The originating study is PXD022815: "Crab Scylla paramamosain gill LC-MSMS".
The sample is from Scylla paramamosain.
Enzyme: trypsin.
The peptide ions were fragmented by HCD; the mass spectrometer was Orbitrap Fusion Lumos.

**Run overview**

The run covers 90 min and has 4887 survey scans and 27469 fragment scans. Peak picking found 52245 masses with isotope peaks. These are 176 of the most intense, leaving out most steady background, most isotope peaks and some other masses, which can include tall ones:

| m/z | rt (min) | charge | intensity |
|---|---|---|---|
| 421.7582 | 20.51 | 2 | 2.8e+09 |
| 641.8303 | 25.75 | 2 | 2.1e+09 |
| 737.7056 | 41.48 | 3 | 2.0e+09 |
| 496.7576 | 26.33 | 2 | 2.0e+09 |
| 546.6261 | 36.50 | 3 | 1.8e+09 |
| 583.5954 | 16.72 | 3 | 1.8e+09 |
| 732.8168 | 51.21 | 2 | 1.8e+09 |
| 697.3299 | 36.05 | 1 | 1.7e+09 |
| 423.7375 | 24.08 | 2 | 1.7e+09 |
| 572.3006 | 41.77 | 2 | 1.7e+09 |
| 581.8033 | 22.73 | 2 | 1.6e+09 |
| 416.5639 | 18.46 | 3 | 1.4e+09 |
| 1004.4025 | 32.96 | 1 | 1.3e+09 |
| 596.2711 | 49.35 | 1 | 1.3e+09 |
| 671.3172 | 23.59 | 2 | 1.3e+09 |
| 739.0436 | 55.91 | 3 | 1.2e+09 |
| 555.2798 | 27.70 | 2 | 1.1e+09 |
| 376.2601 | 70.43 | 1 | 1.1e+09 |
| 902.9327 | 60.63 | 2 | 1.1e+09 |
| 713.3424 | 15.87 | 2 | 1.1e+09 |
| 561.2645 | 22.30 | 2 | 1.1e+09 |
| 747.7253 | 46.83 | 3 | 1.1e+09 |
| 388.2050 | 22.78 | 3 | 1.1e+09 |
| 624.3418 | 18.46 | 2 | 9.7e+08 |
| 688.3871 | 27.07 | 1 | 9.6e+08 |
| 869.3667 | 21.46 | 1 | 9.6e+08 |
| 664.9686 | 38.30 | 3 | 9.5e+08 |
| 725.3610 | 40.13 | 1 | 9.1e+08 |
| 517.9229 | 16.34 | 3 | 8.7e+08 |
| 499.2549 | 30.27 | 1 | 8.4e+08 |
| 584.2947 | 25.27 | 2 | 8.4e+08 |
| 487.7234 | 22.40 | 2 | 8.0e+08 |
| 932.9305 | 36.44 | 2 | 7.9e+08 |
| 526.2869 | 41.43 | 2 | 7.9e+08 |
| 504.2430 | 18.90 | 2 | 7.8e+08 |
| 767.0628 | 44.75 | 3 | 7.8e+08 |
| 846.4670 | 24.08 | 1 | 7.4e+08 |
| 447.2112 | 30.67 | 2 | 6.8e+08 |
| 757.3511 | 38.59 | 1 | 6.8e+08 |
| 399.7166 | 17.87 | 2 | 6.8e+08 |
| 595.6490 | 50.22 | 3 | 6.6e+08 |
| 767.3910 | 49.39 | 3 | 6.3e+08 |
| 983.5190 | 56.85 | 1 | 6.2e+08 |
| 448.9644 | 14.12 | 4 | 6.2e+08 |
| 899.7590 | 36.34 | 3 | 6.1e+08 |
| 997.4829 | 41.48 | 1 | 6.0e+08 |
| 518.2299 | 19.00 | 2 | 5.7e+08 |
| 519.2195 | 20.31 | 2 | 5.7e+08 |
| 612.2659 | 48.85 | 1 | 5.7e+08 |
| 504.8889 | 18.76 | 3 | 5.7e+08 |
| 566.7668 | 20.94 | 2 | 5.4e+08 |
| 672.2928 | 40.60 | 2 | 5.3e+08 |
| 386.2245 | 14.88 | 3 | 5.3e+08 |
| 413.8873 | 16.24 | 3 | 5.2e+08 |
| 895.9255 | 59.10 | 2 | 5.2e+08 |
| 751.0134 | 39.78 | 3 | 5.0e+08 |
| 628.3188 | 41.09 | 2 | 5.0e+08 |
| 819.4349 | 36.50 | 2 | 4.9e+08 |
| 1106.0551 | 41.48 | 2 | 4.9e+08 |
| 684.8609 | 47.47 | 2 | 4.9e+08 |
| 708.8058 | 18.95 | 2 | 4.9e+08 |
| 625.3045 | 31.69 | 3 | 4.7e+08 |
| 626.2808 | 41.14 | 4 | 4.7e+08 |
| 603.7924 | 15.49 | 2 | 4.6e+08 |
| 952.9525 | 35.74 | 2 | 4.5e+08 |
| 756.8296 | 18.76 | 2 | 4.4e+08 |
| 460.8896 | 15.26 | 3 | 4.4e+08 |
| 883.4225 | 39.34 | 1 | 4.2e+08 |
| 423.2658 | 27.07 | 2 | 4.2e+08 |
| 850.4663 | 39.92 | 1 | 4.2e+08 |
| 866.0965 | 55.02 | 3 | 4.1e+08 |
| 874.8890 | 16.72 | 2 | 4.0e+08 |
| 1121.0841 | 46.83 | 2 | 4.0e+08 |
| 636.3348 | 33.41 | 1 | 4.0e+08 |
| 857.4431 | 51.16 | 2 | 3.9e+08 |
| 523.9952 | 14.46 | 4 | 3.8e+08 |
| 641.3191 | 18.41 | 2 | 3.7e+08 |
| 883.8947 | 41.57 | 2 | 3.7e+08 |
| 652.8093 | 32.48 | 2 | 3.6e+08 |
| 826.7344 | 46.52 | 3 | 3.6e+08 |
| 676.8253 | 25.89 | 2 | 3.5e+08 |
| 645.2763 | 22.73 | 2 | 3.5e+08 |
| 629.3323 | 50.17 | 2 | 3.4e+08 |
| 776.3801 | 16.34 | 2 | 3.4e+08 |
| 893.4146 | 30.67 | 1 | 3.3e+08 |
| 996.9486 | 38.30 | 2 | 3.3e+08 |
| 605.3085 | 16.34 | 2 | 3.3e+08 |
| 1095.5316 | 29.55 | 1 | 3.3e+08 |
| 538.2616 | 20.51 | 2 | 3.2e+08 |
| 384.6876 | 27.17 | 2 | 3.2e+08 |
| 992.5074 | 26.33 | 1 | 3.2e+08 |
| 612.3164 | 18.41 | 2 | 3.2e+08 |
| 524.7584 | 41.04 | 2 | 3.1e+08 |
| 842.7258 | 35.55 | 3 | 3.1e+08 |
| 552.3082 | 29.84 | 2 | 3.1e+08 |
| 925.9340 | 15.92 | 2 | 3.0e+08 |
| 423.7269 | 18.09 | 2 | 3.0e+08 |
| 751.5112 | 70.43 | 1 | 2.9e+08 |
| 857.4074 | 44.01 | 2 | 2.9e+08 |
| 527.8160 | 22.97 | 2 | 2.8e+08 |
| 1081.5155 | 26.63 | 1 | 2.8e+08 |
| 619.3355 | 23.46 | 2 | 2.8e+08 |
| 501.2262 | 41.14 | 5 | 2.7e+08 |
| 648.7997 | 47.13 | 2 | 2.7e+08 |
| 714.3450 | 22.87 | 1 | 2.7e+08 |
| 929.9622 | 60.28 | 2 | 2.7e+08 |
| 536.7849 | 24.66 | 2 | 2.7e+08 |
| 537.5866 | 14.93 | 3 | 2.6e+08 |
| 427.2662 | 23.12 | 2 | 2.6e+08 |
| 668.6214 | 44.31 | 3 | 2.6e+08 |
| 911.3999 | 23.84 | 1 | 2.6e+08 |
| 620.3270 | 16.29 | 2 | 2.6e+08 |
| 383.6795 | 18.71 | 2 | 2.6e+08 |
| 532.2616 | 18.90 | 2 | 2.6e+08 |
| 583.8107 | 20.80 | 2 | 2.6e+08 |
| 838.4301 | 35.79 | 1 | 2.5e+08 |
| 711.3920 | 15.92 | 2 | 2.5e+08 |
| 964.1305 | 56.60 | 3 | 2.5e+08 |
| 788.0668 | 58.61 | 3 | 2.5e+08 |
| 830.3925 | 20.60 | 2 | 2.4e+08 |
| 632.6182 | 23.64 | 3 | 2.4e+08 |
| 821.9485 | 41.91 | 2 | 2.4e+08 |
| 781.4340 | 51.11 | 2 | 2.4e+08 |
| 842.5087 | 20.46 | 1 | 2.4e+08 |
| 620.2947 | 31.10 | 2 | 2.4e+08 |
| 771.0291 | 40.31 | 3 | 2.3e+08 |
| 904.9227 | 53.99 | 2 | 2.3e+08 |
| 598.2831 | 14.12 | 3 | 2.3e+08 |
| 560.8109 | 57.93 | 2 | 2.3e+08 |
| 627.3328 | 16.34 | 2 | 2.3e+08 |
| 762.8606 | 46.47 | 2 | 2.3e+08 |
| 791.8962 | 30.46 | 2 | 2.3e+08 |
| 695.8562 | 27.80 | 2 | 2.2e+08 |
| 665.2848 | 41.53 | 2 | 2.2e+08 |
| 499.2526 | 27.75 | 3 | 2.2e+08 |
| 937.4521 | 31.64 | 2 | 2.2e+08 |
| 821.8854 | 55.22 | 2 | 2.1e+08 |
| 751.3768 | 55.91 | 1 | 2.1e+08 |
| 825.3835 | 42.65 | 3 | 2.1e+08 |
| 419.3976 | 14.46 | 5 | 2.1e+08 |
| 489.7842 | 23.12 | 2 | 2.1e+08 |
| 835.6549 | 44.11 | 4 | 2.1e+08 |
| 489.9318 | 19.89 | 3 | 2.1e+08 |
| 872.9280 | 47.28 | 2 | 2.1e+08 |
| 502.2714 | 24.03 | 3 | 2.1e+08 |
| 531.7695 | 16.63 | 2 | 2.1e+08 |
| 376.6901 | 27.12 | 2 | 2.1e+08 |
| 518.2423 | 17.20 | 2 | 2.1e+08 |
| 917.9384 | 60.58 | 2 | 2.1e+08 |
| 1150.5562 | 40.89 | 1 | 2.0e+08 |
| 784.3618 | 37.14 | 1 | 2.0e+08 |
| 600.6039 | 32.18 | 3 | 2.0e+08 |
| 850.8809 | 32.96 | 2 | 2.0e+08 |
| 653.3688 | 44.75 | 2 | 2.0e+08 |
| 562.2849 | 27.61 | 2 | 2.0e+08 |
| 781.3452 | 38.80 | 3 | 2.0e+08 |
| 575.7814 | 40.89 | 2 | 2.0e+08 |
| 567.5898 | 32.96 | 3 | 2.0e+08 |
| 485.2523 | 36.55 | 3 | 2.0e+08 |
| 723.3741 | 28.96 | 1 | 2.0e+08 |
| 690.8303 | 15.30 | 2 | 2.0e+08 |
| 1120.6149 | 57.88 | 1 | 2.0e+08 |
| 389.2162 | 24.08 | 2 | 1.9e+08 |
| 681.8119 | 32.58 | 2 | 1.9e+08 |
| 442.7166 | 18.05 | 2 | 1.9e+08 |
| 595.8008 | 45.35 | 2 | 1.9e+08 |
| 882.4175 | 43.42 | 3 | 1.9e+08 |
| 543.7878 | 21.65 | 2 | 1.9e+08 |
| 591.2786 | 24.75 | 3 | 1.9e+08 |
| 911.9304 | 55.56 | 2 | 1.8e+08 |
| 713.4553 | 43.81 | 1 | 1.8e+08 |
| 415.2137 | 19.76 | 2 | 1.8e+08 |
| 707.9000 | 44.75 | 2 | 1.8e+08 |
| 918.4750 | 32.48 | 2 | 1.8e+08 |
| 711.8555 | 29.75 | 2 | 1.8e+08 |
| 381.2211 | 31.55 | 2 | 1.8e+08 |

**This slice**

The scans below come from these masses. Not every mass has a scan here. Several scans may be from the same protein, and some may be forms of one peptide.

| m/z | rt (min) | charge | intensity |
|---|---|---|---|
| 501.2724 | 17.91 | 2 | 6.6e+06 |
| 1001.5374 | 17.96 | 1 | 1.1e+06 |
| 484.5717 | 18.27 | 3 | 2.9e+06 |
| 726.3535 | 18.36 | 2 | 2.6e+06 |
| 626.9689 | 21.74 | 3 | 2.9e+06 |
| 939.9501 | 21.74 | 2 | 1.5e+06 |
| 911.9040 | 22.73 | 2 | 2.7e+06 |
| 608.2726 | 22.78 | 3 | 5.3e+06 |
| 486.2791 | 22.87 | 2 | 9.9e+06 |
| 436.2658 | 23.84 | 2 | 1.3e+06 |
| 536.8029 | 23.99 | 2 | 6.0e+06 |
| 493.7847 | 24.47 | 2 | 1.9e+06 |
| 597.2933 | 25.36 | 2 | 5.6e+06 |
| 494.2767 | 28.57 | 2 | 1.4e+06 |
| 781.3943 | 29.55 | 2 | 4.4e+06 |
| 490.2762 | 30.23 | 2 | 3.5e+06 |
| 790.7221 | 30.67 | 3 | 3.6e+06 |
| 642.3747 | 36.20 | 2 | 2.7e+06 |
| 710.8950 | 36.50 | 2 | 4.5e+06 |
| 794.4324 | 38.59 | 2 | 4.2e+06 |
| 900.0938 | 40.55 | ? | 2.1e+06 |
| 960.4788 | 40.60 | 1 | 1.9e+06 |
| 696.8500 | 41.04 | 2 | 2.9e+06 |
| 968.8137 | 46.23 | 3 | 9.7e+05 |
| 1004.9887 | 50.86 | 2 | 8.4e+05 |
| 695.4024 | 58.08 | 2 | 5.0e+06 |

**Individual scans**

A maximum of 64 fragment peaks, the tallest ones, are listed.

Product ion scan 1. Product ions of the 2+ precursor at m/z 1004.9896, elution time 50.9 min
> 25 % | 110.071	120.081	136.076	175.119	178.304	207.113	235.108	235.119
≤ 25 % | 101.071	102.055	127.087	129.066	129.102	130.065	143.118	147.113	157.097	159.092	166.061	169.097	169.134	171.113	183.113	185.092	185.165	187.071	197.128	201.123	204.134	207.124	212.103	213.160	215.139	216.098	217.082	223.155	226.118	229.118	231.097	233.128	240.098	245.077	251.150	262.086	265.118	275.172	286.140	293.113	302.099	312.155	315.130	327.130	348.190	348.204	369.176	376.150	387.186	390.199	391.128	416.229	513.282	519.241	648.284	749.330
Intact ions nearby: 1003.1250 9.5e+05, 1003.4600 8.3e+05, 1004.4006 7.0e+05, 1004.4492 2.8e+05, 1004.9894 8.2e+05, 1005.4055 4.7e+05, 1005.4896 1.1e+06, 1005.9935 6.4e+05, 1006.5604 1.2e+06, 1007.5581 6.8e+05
Best candidate: SFLVGEQGLDTLTEEDAGK
Certainty: 0.99
Fragment matches: 101.07 [immonium Q], 102.06 [immonium E], 120.08 [immonium F], 129.10 [y1-H2O], 147.11 [y1], 204.13 [y2], 207.11 [a2], 235.11 [b2], 275.17 [y3], 286.14 [VGE internal], 315.13 [GEQ internal], 348.19 [b3], 387.19 [GLDT internal], 390.20 [y4], 519.24 [y5], 648.28 [y6], 749.33 [y7]

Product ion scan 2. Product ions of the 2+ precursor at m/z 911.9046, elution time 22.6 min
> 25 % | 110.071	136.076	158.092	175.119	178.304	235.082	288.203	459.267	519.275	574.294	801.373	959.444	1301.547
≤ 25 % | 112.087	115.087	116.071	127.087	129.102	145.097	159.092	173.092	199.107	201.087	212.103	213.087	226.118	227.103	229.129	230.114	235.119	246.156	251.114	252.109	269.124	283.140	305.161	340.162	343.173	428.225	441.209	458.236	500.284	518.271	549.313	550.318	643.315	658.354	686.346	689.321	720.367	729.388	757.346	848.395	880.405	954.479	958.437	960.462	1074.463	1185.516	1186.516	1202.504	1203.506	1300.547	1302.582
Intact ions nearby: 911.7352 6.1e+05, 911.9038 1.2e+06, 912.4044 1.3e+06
Best candidate: TAERVEDWM[Oxidation]DDVNAR
Certainty: 0.99
Fragment matches: 112.09 [immonium R-NH3], 145.10 [a2], 158.09 [y1-NH3], 159.09 [immonium W], 173.09 [b2], 175.12 [y1], 229.13 [y2-NH3], 246.16 [y2], 343.17 [y3-NH3], 441.21 [b4-NH3], 458.24 [b4], 459.27 [y4], 574.29 [y5], 658.35 [a6], 686.35 [b6], 689.32 [y6], 801.37 [b7], 958.44 [y8-CH4SO], 1185.52 [b10-CH4SO], 1202.50 [y10-CH4SO], 1300.55 [b11-CH4SO]

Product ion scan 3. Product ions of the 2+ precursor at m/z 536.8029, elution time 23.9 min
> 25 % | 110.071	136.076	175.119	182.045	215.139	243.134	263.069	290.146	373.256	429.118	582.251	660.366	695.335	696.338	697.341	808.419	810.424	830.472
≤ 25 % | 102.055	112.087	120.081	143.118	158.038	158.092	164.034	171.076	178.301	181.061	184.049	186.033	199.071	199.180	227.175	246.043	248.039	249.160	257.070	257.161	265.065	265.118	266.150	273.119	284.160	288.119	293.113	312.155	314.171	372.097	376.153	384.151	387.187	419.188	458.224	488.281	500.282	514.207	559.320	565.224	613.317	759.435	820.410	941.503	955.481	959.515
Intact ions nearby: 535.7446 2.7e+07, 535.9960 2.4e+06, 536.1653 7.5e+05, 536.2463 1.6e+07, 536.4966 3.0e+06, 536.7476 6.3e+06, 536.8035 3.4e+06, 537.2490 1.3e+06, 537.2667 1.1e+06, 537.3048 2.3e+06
Best candidate: IEAVTADVVR
Certainty: 0.99
Fragment matches: 102.06 [immonium E], 112.09 [immonium R-NH3], 158.09 [y1-NH3], 175.12 [y1], 215.14 [a2], 243.13 [b2], 257.16 [y2-NH3], 288.12 [TAD internal], 314.17 [b3], 373.26 [y3], 387.19 [VTAD internal], 488.28 [y4], 559.32 [y5], 660.37 [y6], 759.44 [y7], 830.47 [y8], 941.50 [y9-H2O], 959.52 [y9]

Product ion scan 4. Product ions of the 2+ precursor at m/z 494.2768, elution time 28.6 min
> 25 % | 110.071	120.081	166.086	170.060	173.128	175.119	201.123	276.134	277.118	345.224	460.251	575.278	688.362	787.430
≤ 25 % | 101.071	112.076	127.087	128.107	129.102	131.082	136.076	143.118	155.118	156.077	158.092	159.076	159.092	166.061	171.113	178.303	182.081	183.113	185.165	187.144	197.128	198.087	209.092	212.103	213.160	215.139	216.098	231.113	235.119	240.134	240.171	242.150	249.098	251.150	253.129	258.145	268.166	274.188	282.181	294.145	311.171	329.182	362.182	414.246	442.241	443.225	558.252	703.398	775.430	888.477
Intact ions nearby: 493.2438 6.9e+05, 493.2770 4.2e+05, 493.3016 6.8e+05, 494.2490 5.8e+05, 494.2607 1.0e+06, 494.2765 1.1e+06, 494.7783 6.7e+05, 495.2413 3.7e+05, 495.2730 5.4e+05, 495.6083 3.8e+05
Best candidate: VTVLDN[Deamidated]GLR
Certainty: 0.98
Fragment matches: 143.12 [GL-CO internal], 158.09 [y1-NH3], 171.11 [GL internal], 173.13 [a2], 175.12 [y1], 183.11 [b2-H2O], 185.17 [VL-CO internal], 201.12 [b2], 213.16 [VL internal], 282.18 [b3-H2O], 345.22 [y3], 442.24 [y4-H2O], 443.23 [y4-NH3], 460.25 [y4], 558.25 [y5-NH3], 575.28 [y5], 688.36 [y6], 787.43 [y7], 888.48 [y8]

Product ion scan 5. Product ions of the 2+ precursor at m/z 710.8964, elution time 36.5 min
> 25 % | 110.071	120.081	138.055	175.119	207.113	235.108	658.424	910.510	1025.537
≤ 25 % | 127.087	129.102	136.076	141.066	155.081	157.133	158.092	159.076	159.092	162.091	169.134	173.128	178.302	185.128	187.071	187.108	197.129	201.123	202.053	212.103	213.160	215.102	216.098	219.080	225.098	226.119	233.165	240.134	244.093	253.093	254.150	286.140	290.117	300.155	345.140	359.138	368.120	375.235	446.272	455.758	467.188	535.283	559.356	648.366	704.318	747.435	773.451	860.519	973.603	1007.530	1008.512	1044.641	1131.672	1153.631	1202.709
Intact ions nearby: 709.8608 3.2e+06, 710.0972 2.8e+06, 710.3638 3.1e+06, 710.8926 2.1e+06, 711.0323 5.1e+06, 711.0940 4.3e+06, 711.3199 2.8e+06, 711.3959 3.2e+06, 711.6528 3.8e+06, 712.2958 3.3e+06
Best candidate: AM[Oxidation]ASAIIVITTTGR
Certainty: 0.99
Fragment matches: 155.08 [b2-CH4SO], 158.09 [y1-NH3], 175.12 [y1], 219.08 [b2], 226.12 [b3-CH4SO], 290.12 [b3], 359.14 [b4-H2O], 535.28 [y5], 648.37 [y6], 747.44 [y7], 860.52 [y8], 973.60 [y9], 1044.64 [y10], 1131.67 [y11], 1202.71 [y12]

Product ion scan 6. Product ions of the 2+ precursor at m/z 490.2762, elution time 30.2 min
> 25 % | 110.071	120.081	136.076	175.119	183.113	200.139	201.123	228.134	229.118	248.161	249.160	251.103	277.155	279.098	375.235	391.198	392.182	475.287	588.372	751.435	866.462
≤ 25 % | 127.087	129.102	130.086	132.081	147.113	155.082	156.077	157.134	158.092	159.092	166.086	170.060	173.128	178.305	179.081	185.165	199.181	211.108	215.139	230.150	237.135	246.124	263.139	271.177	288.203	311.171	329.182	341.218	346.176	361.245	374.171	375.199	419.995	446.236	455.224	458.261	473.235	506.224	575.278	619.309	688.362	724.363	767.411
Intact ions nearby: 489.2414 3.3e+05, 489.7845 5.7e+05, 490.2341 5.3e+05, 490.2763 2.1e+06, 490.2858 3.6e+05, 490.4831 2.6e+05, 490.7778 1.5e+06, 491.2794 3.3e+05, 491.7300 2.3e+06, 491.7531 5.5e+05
Best candidate: LDYINITK
Certainty: 0.99
Fragment matches: 129.10 [y1-H2O], 130.09 [y1-NH3], 136.08 [immonium Y], 147.11 [y1], 201.12 [a2], 211.11 [b2-H2O], 229.12 [b2], 230.15 [y2-H2O], 248.16 [y2], 311.17 [NIT-H2O internal], 329.18 [NIT internal], 341.22 [INI internal], 361.25 [y3], 374.17 [b3-H2O], 391.20 [YIN internal], 392.18 [b3], 458.26 [y4-NH3], 475.29 [y4], 506.22 [DYIN internal], 588.37 [y5], 619.31 [b5], 751.44 [y6], 866.46 [y7]

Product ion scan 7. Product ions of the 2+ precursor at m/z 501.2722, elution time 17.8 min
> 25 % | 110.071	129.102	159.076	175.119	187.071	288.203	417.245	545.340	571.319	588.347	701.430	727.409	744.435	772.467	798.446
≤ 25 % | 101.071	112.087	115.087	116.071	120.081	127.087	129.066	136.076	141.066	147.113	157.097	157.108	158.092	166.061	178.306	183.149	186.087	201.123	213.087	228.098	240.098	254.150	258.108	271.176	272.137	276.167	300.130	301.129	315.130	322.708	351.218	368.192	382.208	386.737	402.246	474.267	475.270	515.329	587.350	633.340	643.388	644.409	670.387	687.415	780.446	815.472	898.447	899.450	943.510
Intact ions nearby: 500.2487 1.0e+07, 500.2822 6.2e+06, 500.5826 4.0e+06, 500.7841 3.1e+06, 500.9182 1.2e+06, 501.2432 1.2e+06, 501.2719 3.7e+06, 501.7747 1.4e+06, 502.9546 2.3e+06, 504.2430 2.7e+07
Best candidate: DAAGVK[Carbamyl]EIR
Certainty: 0.90
Fragment matches: 101.07 [AG-CO internal], 112.09 [immonium R-NH3], 129.07 [AG internal], 129.10 [GV-CO internal], 157.10 [GV internal], 157.11 [y1-H2O], 158.09 [y1-NH3], 159.08 [a2], 175.12 [y1], 187.07 [b2], 240.10 [b3-H2O], 258.11 [b3], 271.18 [y2-NH3], 288.20 [y2], 315.13 [b4], 417.25 [y3], 571.32 [y4-NH3], 588.35 [y4], 670.39 [y5-NH3], 687.42 [y5], 727.41 [y6-NH3], 744.44 [y6], 798.45 [y7-NH3], 815.47 [y7]

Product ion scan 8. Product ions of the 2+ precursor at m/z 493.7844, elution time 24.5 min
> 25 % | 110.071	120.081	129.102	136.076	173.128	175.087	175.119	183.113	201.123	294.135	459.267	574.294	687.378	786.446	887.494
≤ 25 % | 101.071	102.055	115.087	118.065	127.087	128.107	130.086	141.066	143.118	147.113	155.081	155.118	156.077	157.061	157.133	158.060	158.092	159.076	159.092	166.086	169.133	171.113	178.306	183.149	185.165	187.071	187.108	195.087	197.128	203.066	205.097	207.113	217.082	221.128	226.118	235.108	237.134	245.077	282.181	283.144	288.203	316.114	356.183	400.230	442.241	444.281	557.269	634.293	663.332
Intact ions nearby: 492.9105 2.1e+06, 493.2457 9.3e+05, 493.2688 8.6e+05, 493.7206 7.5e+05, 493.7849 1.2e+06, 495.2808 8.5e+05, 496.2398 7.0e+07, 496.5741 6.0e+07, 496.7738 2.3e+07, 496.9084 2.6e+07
Against scan 4, the neutral mass is about 0.98 Da lighter. The peaks in common include scan 4's b2 and y1. Shifted by that mass: scan 4's y4 to 459.27, y5 to 574.29, y6 to 687.38, y7 to 786.45, y8 to 887.49.
Best candidate: VTVLDNGLR
Certainty: 0.99
Fragment matches: 143.12 [GL-CO internal], 158.09 [y1-NH3], 171.11 [GL internal], 173.13 [a2], 175.12 [y1], 183.11 [b2-H2O], 201.12 [b2], 282.18 [b3-H2O], 288.20 [y2], 442.24 [y4-NH3], 459.27 [y4], 557.27 [y5-NH3], 574.29 [y5], 687.38 [y6], 786.45 [y7], 887.49 [y8]

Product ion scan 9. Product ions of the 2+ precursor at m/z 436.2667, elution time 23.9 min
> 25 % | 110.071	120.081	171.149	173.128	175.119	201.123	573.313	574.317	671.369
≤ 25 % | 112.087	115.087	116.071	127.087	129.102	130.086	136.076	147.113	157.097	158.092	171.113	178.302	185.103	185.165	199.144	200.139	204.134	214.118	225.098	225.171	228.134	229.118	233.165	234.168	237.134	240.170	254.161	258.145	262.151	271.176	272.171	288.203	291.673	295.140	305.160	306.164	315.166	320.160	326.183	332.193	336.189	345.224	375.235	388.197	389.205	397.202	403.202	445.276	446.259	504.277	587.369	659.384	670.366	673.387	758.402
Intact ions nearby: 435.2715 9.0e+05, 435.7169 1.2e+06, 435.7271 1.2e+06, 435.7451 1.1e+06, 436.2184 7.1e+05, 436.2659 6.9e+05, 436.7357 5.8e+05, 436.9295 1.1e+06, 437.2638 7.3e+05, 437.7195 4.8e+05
Best candidate: VVNILEGK
Certainty: 0.90
Fragment matches: 129.10 [y1-H2O], 130.09 [y1-NH3], 147.11 [y1], 171.15 [a2], 199.14 [b2], 204.13 [y2], 315.17 [y3-H2O], 446.26 [y4], 673.39 [y6]

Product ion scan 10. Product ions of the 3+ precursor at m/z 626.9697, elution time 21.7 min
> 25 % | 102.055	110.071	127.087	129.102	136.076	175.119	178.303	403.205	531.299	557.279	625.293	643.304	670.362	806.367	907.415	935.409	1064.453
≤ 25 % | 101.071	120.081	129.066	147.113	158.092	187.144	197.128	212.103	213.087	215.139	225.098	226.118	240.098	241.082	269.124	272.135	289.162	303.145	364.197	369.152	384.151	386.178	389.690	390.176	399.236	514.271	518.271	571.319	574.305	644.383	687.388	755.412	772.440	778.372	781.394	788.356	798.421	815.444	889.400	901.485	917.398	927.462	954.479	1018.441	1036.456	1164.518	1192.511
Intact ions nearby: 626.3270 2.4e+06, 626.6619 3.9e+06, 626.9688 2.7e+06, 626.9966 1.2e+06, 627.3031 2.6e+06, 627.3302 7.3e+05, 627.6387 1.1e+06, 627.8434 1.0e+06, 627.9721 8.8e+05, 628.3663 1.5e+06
Best candidate: ELREDYEEQLK[Carbamyl]NNR
Certainty: 0.90
Fragment matches: 101.07 [immonium Q], 102.06 [a1], 136.08 [immonium Y], 158.09 [y1-NH3], 175.12 [y1], 215.14 [a2], 272.14 [y2-NH3], 289.16 [y2], 386.18 [y3-NH3], 399.24 [b3], 403.21 [y3], 557.28 [y4-NH3], 574.31 [y4], 625.29 [b5-H2O], 643.30 [b5], 670.36 [y5-NH3], 687.39 [y5], 778.37 [a6], 788.36 [b6-H2O], 798.42 [y6-NH3], 806.37 [b6], 815.44 [y6], 907.42 [a7], 917.40 [b7-H2O], 927.46 [y7-NH3], 935.41 [b7], 1036.46 [a8], 1064.45 [b8], 1164.52 [a9], 1192.51 [b9]

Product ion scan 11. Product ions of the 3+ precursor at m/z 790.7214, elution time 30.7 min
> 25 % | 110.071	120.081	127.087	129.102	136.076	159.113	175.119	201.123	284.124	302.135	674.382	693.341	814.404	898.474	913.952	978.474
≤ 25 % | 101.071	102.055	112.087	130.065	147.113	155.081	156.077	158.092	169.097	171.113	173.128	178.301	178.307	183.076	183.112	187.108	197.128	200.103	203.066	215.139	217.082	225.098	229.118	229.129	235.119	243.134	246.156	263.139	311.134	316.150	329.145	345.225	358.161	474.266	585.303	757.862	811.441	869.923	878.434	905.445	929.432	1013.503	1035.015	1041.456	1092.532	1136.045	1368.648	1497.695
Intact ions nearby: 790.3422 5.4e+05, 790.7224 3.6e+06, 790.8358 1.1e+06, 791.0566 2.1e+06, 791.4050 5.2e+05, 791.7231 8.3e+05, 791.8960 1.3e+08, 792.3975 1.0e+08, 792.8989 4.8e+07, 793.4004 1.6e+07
Best candidate: VSDLEAQLESERDSHSIEVAR
Certainty: 0.99
Fragment matches: 101.07 [immonium Q], 102.06 [immonium E], 110.07 [immonium H], 112.09 [immonium R-NH3], 158.09 [y1-NH3], 159.11 [a2], 169.10 [b2-H2O], 171.11 [VA internal], 173.13 [SI-CO internal], 175.12 [y1], 183.11 [SI-H2O internal], 187.11 [b2], 200.10 [AQ internal], 201.12 [SI internal], 203.07 [SD internal], 215.14 [LE-CO internal], 217.08 [ES internal], 225.10 [SH internal], 229.12 [DL internal], 229.13 [y2-NH3], 243.13 [LE internal], 246.16 [y2], 284.12 [b3-H2O], 302.14 [b3], 311.13 [EAQ-H2O internal], 316.15 [SDL internal], 329.15 [EAQ internal], 345.23 [y3], 358.16 [DLE internal], 474.27 [y4], 585.30 [y10^2], 674.38 [y6], 693.34 [y12^2], 757.86 [y13^2], 811.44 [y7], 814.40 [y14^2], 869.92 [y15-NH3^2], 878.43 [y15^2], 898.47 [y8], 905.45 [y16-NH3^2], 913.95 [y16^2], 978.47 [y17^2], 1013.50 [y9], 1035.02 [y18^2], 1092.53 [y19^2], 1136.05 [y20^2], 1368.65 [y12-NH3], 1497.70 [y13-NH3]

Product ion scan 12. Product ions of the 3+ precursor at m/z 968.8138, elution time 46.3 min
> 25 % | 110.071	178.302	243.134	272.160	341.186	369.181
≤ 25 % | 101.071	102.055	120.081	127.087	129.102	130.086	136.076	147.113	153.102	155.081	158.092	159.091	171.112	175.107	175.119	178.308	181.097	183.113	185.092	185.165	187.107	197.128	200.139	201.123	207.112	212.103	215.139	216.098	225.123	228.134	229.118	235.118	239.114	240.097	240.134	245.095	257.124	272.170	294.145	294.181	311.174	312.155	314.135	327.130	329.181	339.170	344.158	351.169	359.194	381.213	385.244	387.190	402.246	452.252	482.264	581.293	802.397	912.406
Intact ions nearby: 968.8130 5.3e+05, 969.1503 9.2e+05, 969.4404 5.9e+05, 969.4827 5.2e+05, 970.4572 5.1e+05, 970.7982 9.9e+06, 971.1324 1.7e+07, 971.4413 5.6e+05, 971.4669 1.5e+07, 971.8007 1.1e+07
Best candidate: IELSQQVPM[Oxidation]PTDSTHTTAIASVEASFK
Certainty: 0.55
Alternatives: something unlisted (0.45)
Fragment matches: 101.07 [immonium Q], 102.06 [immonium E], 110.07 [immonium H], 120.08 [immonium F], 129.10 [y1-H2O], 130.09 [y1-NH3], 147.11 [y1], 215.14 [a2], 225.12 [b2-H2O], 243.13 [b2], 272.16 [IAS internal], 294.18 [y2], 314.14 [PTD internal], 329.18 [LSQ internal], 344.16 [SQQ internal], 381.21 [y3], 387.19 [ASVE internal], 452.25 [y4], 581.29 [y5]

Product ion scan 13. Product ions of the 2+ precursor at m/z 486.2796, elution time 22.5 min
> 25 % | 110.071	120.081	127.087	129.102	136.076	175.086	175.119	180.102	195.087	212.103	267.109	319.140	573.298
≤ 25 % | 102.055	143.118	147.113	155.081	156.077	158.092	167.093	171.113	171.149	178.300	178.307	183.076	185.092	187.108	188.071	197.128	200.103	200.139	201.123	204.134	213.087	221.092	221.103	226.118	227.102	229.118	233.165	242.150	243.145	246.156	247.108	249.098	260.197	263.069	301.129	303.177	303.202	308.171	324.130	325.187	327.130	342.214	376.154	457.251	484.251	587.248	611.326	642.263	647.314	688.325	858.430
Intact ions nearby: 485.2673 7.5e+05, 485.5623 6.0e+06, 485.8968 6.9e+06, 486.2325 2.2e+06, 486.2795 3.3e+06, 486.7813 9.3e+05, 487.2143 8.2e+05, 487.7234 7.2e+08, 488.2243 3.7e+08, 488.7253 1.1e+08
Best candidate: AQLQIDVGK
Certainty: 0.90
Fragment matches: 129.10 [y1-H2O], 147.11 [y1], 183.08 [b2-NH3], 187.11 [y2-NH3], 200.10 [b2], 204.13 [y2], 303.20 [y3]

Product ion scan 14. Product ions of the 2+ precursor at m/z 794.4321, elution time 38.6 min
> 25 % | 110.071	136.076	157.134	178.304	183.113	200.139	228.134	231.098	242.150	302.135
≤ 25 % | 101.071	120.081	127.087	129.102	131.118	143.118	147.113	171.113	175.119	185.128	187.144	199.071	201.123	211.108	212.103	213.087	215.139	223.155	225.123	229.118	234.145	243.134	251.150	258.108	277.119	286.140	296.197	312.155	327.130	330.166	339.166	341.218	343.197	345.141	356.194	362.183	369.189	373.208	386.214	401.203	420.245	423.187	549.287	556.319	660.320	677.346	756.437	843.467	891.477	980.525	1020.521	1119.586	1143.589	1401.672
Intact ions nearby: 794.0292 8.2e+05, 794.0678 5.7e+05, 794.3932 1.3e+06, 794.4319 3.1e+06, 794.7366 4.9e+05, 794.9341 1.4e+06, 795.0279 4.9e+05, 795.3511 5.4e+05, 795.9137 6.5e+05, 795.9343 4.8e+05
Best candidate: LNLQVETIQESVSK
Certainty: 0.99
Fragment matches: 101.07 [immonium Q], 129.10 [y1-H2O], 147.11 [y1], 200.14 [a2], 211.11 [b2-NH3], 228.13 [b2], 234.15 [y2], 312.16 [VET-H2O internal], 327.13 [QES-H2O internal], 330.17 [VET internal], 341.22 [b3], 343.20 [TIQ internal], 345.14 [QES internal], 356.19 [NLQ internal], 420.25 [y4], 549.29 [y5], 660.32 [y6-NH3], 677.35 [y6], 891.48 [y8], 1020.52 [y9], 1119.59 [y10]

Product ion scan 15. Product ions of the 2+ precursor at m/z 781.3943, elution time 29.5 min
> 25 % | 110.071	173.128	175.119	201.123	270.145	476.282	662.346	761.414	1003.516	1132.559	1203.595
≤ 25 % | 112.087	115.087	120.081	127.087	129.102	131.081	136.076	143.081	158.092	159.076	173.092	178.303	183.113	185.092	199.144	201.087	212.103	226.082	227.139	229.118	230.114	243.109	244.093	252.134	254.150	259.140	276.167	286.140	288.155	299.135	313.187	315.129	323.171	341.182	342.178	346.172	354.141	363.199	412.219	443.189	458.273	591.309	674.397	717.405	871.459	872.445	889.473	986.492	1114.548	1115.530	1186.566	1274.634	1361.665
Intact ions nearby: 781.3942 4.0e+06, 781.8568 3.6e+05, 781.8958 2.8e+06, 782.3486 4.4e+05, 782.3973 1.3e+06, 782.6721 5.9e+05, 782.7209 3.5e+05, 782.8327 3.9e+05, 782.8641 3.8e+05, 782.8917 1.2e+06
Best candidate: SLSAAENQVADLSTR
Certainty: 0.99
Fragment matches: 112.09 [immonium R-NH3], 115.09 [AA-CO internal], 131.08 [SA-CO internal], 143.08 [AA internal], 158.09 [y1-NH3], 159.08 [SA internal], 173.09 [AE-CO internal], 173.13 [a2], 175.12 [y1], 183.11 [b2-H2O], 201.09 [AE internal], 201.12 [b2], 212.10 [SAA-H2O internal], 226.08 [EN-H2O internal], 229.12 [DL internal], 230.11 [SAA internal], 243.11 [NQ internal], 244.09 [EN internal], 259.14 [y2-NH3], 270.15 [b3-H2O], 276.17 [y2], 286.14 [VAD internal], 288.16 [b3], 315.13 [AEN internal], 341.18 [b4-H2O], 342.18 [NQV internal], 346.17 [y3-NH3], 363.20 [y3], 412.22 [b5-H2O], 443.19 [AENQ internal], 458.27 [y4-H2O], 476.28 [y4], 591.31 [y5], 662.35 [y6], 761.41 [y7], 871.46 [y8-H2O], 872.45 [y8-NH3], 889.47 [y8], 986.49 [y9-NH3], 1003.52 [y9], 1114.55 [y10-H2O], 1115.53 [y10-NH3], 1132.56 [y10], 1186.57 [y11-NH3], 1203.60 [y11], 1274.63 [y12], 1361.67 [y13]

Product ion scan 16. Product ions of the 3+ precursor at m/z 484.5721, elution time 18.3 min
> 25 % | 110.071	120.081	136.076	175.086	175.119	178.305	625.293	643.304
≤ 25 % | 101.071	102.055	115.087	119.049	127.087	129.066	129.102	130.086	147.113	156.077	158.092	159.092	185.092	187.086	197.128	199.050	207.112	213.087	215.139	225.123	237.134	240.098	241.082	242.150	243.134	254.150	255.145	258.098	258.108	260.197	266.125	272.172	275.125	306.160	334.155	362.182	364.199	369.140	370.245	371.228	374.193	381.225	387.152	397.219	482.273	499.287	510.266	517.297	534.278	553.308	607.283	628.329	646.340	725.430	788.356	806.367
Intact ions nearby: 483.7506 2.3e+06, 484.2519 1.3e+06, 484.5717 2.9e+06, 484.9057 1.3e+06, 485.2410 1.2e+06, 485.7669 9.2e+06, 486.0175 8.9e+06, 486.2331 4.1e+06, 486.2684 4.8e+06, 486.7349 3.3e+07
Relative to scan 10, the neutral mass is about 427.19 Da lighter. Recurring here: scan 10's b5 and b6. Shifted by that mass: scan 10's y4 to 147.11 (y1 here), y5 to 260.20 (y2 here).
Best candidate: ELREDYEEQLK
Certainty: 0.99
Fragment matches: 101.07 [immonium Q], 102.06 [a1], 129.10 [y1-H2O], 130.09 [y1-NH3], 136.08 [immonium Y], 147.11 [y1], 215.14 [a2], 225.12 [b2-H2O], 240.10 [EQ-H2O internal], 242.15 [QL internal], 243.13 [b2], 258.11 [EQ internal], 260.20 [y2], 369.14 [EEQ-H2O internal], 370.25 [y3-H2O], 371.23 [y3-NH3], 381.23 [b3-H2O], 387.15 [EEQ internal], 499.29 [y4-H2O], 510.27 [b4-H2O], 517.30 [y4], 625.29 [b5-H2O], 628.33 [y5-H2O], 643.30 [b5], 646.34 [y5], 788.36 [b6-H2O], 806.37 [b6]

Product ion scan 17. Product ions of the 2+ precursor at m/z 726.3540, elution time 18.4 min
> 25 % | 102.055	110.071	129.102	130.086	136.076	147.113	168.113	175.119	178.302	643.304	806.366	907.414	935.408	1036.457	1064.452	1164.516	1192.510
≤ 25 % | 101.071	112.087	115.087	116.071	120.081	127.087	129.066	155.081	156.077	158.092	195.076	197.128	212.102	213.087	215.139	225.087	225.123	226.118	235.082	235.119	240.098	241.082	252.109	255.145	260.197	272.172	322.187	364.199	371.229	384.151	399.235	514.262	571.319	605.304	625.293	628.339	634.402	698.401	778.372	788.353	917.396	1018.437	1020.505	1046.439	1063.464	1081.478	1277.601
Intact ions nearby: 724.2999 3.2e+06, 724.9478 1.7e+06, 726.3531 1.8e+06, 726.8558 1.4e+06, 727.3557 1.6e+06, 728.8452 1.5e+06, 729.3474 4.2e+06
The same neutral mass as scan 16, in a different charge state and at about the same time. Shared peaks include that scan's b5, b6, y1 and y2.
Best candidate: ELREDYEEQLK
Certainty: 0.99
Fragment matches: 101.07 [immonium Q], 102.06 [a1], 112.09 [immonium R-NH3], 129.10 [y1-H2O], 130.09 [y1-NH3], 136.08 [immonium Y], 147.11 [y1], 215.14 [a2], 225.12 [b2-H2O], 260.20 [y2], 371.23 [y3-NH3], 399.24 [b3], 514.26 [LRED internal], 625.29 [b5-H2O], 643.30 [b5], 778.37 [a6], 788.35 [b6-H2O], 806.37 [b6], 907.41 [a7], 917.40 [b7-H2O], 935.41 [b7], 1036.46 [a8], 1046.44 [b8-H2O], 1064.45 [b8], 1164.52 [a9], 1192.51 [b9]

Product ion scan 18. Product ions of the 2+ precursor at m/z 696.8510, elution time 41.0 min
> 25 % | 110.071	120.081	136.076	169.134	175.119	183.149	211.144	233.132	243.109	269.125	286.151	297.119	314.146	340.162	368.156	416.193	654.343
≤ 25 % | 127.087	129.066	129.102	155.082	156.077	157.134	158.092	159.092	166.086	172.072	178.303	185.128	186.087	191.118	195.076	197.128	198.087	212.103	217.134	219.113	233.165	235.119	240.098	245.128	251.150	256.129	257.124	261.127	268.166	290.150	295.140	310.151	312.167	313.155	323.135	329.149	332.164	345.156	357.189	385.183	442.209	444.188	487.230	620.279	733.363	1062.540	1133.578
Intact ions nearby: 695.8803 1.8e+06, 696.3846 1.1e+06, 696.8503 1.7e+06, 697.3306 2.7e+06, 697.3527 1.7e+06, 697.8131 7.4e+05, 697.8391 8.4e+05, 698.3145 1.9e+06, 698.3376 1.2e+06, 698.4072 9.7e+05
Best candidate: M[Oxidation]IANTIIGSWDR
Certainty: 0.75
Alternatives: something unlisted (0.25)
Fragment matches: 158.09 [y1-NH3], 159.09 [immonium W], 175.12 [y1], 197.13 [b2-CH4SO], 233.13 [a2], 261.13 [b2], 268.17 [b3-CH4SO], 332.16 [b3], 620.28 [y5], 733.36 [y6]

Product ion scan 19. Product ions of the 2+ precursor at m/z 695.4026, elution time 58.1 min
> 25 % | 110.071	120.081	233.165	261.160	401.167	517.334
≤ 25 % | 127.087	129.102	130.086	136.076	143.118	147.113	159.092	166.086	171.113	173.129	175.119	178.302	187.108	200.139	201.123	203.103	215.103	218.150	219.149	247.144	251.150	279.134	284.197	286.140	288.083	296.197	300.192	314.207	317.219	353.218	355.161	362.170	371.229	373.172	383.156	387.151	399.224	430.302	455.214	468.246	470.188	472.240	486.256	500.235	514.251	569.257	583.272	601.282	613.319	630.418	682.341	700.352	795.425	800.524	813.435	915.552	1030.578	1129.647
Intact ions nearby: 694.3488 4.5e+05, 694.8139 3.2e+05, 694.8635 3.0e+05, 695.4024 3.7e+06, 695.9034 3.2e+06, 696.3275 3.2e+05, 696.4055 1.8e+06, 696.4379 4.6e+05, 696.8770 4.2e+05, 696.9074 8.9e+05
Best candidate: IFVDDGLISLVAK
Certainty: 0.99
Fragment matches: 120.08 [immonium F], 129.10 [y1-H2O], 130.09 [y1-NH3], 143.12 [GL-CO internal], 147.11 [y1], 171.11 [GL internal], 187.11 [VD-CO internal], 200.14 [y2-H2O], 201.12 [y2-NH3], 215.10 [VD internal], 218.15 [y2], 219.15 [FV-CO internal], 233.17 [a2], 247.14 [FV internal], 261.16 [b2], 284.20 [GLI internal], 286.14 [DGL internal], 288.08 [DDG internal], 296.20 [LIS-H2O internal], 300.19 [y3-NH3], 314.21 [LIS internal], 317.22 [y3], 362.17 [FVD internal], 371.23 [GLIS internal], 387.15 [VDDG internal], 399.22 [DGLI internal], 401.17 [DDGL internal], 430.30 [y4], 517.33 [y5], 630.42 [y6], 800.52 [y8], 915.55 [y9], 1030.58 [y10], 1129.65 [y11]

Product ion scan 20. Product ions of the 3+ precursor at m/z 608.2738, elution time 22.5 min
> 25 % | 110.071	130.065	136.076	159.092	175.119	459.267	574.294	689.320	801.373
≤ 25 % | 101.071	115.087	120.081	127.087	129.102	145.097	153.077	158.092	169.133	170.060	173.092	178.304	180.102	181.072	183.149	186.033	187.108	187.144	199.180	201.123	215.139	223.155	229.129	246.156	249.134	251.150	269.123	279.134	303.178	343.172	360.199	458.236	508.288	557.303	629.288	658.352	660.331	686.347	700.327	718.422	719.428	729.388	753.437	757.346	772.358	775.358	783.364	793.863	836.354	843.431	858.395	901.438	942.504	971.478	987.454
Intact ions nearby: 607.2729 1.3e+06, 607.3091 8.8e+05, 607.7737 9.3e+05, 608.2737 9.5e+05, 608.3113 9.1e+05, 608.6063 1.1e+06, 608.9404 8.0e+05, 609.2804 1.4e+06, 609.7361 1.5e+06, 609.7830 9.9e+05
The same neutral mass as scan 2, at another charge and at about the same time. The peaks in common include scan 2's b4, b6, b7, y1, y2, y4, y5 and y6.
Best candidate: TAERVEDWM[Oxidation]DDVNAR
Certainty: 0.99
Fragment matches: 145.10 [a2], 158.09 [y1-NH3], 159.09 [immonium W], 173.09 [b2], 175.12 [y1], 229.13 [y2-NH3], 246.16 [y2], 279.13 [y5-NH3^2], 343.17 [y3-NH3], 360.20 [y3], 458.24 [b4], 459.27 [y4], 557.30 [b5], 574.29 [y5], 658.35 [a6], 686.35 [b6], 689.32 [y6], 772.36 [y7-CH4SO], 783.36 [b7-H2O], 801.37 [b7], 836.35 [y7], 987.45 [b8]

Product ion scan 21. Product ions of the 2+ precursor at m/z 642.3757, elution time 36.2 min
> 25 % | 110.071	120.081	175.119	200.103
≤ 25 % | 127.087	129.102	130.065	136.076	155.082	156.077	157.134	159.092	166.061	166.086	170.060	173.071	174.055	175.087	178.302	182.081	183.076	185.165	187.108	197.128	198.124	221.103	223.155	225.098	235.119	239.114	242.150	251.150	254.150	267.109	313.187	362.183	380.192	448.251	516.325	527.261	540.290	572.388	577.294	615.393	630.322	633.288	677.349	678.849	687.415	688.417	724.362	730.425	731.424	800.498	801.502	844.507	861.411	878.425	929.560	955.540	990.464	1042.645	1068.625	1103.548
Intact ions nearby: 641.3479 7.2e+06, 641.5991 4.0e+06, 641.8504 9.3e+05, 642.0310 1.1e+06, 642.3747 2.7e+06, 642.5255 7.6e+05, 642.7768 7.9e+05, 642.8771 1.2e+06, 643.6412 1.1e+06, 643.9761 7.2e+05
Best candidate: AQLQIDVGK[Carbamyl]IR
Certainty: 0.35
Alternatives: something unlisted (0.65)
Fragment matches: 175.12 [y1], 183.08 [b2-NH3], 200.10 [b2], 313.19 [b3], 516.33 [y4], 615.39 [y5], 730.43 [y6]

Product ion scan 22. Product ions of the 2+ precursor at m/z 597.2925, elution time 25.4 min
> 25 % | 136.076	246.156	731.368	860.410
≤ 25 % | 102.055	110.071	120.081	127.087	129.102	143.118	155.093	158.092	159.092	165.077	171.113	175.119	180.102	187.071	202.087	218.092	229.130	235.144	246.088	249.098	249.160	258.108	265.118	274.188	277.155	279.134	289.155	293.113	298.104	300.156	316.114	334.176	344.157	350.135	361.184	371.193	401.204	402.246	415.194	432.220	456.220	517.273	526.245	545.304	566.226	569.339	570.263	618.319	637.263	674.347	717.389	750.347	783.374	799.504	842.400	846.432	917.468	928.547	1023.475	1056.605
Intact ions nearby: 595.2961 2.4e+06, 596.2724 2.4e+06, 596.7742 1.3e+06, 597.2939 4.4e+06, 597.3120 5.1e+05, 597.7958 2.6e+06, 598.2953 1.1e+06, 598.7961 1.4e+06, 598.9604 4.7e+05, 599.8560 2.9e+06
Best candidate: GLYEGELADAR
Certainty: 0.99
Fragment matches: 102.06 [immonium E], 136.08 [immonium Y], 143.12 [a2], 158.09 [y1-NH3], 171.11 [b2], 175.12 [y1], 187.07 [EG internal], 229.13 [y2-NH3], 246.16 [y2], 249.16 [LY-CO internal], 258.11 [ADA internal], 265.12 [YE-CO internal], 277.16 [LY internal], 293.11 [YE internal], 298.10 [EGE-H2O internal], 300.16 [GEL internal], 316.11 [EGE internal], 334.18 [b3], 344.16 [y3-NH3], 350.14 [YEG internal], 361.18 [y3], 371.19 [GELA internal], 415.19 [y4-NH3], 432.22 [y4], 545.30 [y5], 674.35 [y6], 731.37 [y7], 842.40 [y8-H2O], 860.41 [y8], 1023.48 [y9]

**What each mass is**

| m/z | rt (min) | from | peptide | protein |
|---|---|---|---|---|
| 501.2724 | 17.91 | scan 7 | DAAGVK[Carbamyl]EIR | Pyruvate kinase (A0AAW0SXD5) |
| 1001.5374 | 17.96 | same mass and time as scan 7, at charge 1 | DAAGVK[Carbamyl]EIR | Pyruvate kinase (A0AAW0SXD5) |
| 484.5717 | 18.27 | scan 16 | ELREDYEEQLK | Lamin (A0AAW0SAQ6) |
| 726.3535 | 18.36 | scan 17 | ELREDYEEQLK | Lamin (A0AAW0SAQ6) |
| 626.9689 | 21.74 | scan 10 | ELREDYEEQLK[Carbamyl]NNR | Lamin (A0AAW0SAQ6) |
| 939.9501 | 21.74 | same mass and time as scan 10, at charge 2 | ELREDYEEQLK[Carbamyl]NNR | Lamin (A0AAW0SAQ6) |
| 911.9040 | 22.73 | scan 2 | TAERVEDWM[Oxidation]DDVNAR | Pyruvate kinase (A0AAW0SXD5) |
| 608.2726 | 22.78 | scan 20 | TAERVEDWM[Oxidation]DDVNAR | Pyruvate kinase (A0AAW0SXD5) |
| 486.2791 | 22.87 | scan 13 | AQLQIDVGK | Lamin (A0AAW0SAQ6) |
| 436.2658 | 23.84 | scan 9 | VVNILEGK | Phosphoinositide phospholipase C (A0AAW0SVM2) |
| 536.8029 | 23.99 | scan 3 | IEAVTADVVR | Mitochondrial-processing peptidase subunit beta (A0AAW0UGF3) |
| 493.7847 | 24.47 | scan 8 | VTVLDNGLR | Mitochondrial-processing peptidase subunit beta (A0AAW0UGF3) |
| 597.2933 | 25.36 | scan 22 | GLYEGELADAR | Lamin (A0AAW0SAQ6) |
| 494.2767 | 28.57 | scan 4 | VTVLDN[Deamidated]GLR | Mitochondrial-processing peptidase subunit beta (A0AAW0UGF3) |
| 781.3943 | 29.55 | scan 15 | SLSAAENQVADLSTR | Lamin (A0AAW0SAQ6) |
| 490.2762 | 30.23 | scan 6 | LDYINITK | Pyruvate kinase (A0AAW0SXD5) |
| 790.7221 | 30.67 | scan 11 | VSDLEAQLESERDSHSIEVAR | Lamin (A0AAW0SAQ6) |
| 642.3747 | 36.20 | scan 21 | AQLQIDVGK[Carbamyl]IR (only a guess) | Lamin (A0AAW0SAQ6), if the peptide is right |
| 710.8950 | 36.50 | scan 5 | AM[Oxidation]ASAIIVITTTGR | Pyruvate kinase (A0AAW0SXD5) |
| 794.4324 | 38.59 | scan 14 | LNLQVETIQESVSK | Lamin (A0AAW0SAQ6) |
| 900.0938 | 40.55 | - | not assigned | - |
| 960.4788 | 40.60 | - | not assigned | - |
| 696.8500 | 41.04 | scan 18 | M[Oxidation]IANTIIGSWDR (uncertain) | Mitochondrial-processing peptidase subunit beta (A0AAW0UGF3), if the peptide is right |
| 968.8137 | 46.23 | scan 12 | IELSQQVPM[Oxidation]PTDSTHTTAIASVEASFK (uncertain) | Pyruvate kinase (A0AAW0SXD5), if the peptide is right |
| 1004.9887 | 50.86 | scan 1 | SFLVGEQGLDTLTEEDAGK | Phosphoinositide phospholipase C (A0AAW0SVM2) |
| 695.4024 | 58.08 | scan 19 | IFVDDGLISLVAK | Pyruvate kinase (A0AAW0SXD5) |

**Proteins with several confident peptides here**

- Scans 1 and 9: 2 peptides of Phosphoinositide phospholipase C (O3P69_019311, A0AAW0SVM2). These scans cover residues 314-332 and 594-601 of its 849 residues.
- Scans 2, 5, 6, 7, 19 and 20: 5 peptides of Pyruvate kinase (O3P69_019659, A0AAW0SXD5). These scans cover residues 153-160, 168-180, 241-249, 407-420 and 459-473 of its 515 residues. Scan 12 may belong here too.
- Scans 3, 4 and 8: 2 peptides of Mitochondrial-processing peptidase subunit beta (O3P69_004166, A0AAW0UGF3). These scans cover residues 48-56 and 414-423 of its 461 residues. Scan 18 may belong here too.
- Scans 10, 11, 13, 14, 15, 16, 17 and 22: 7 peptides of Lamin (O3P69_013522, A0AAW0SAQ6). These scans cover residues 57-70, 77-87, 98-106, 131-145, 234-247 and 307-327 of its 565 residues. Scan 21 may belong here too.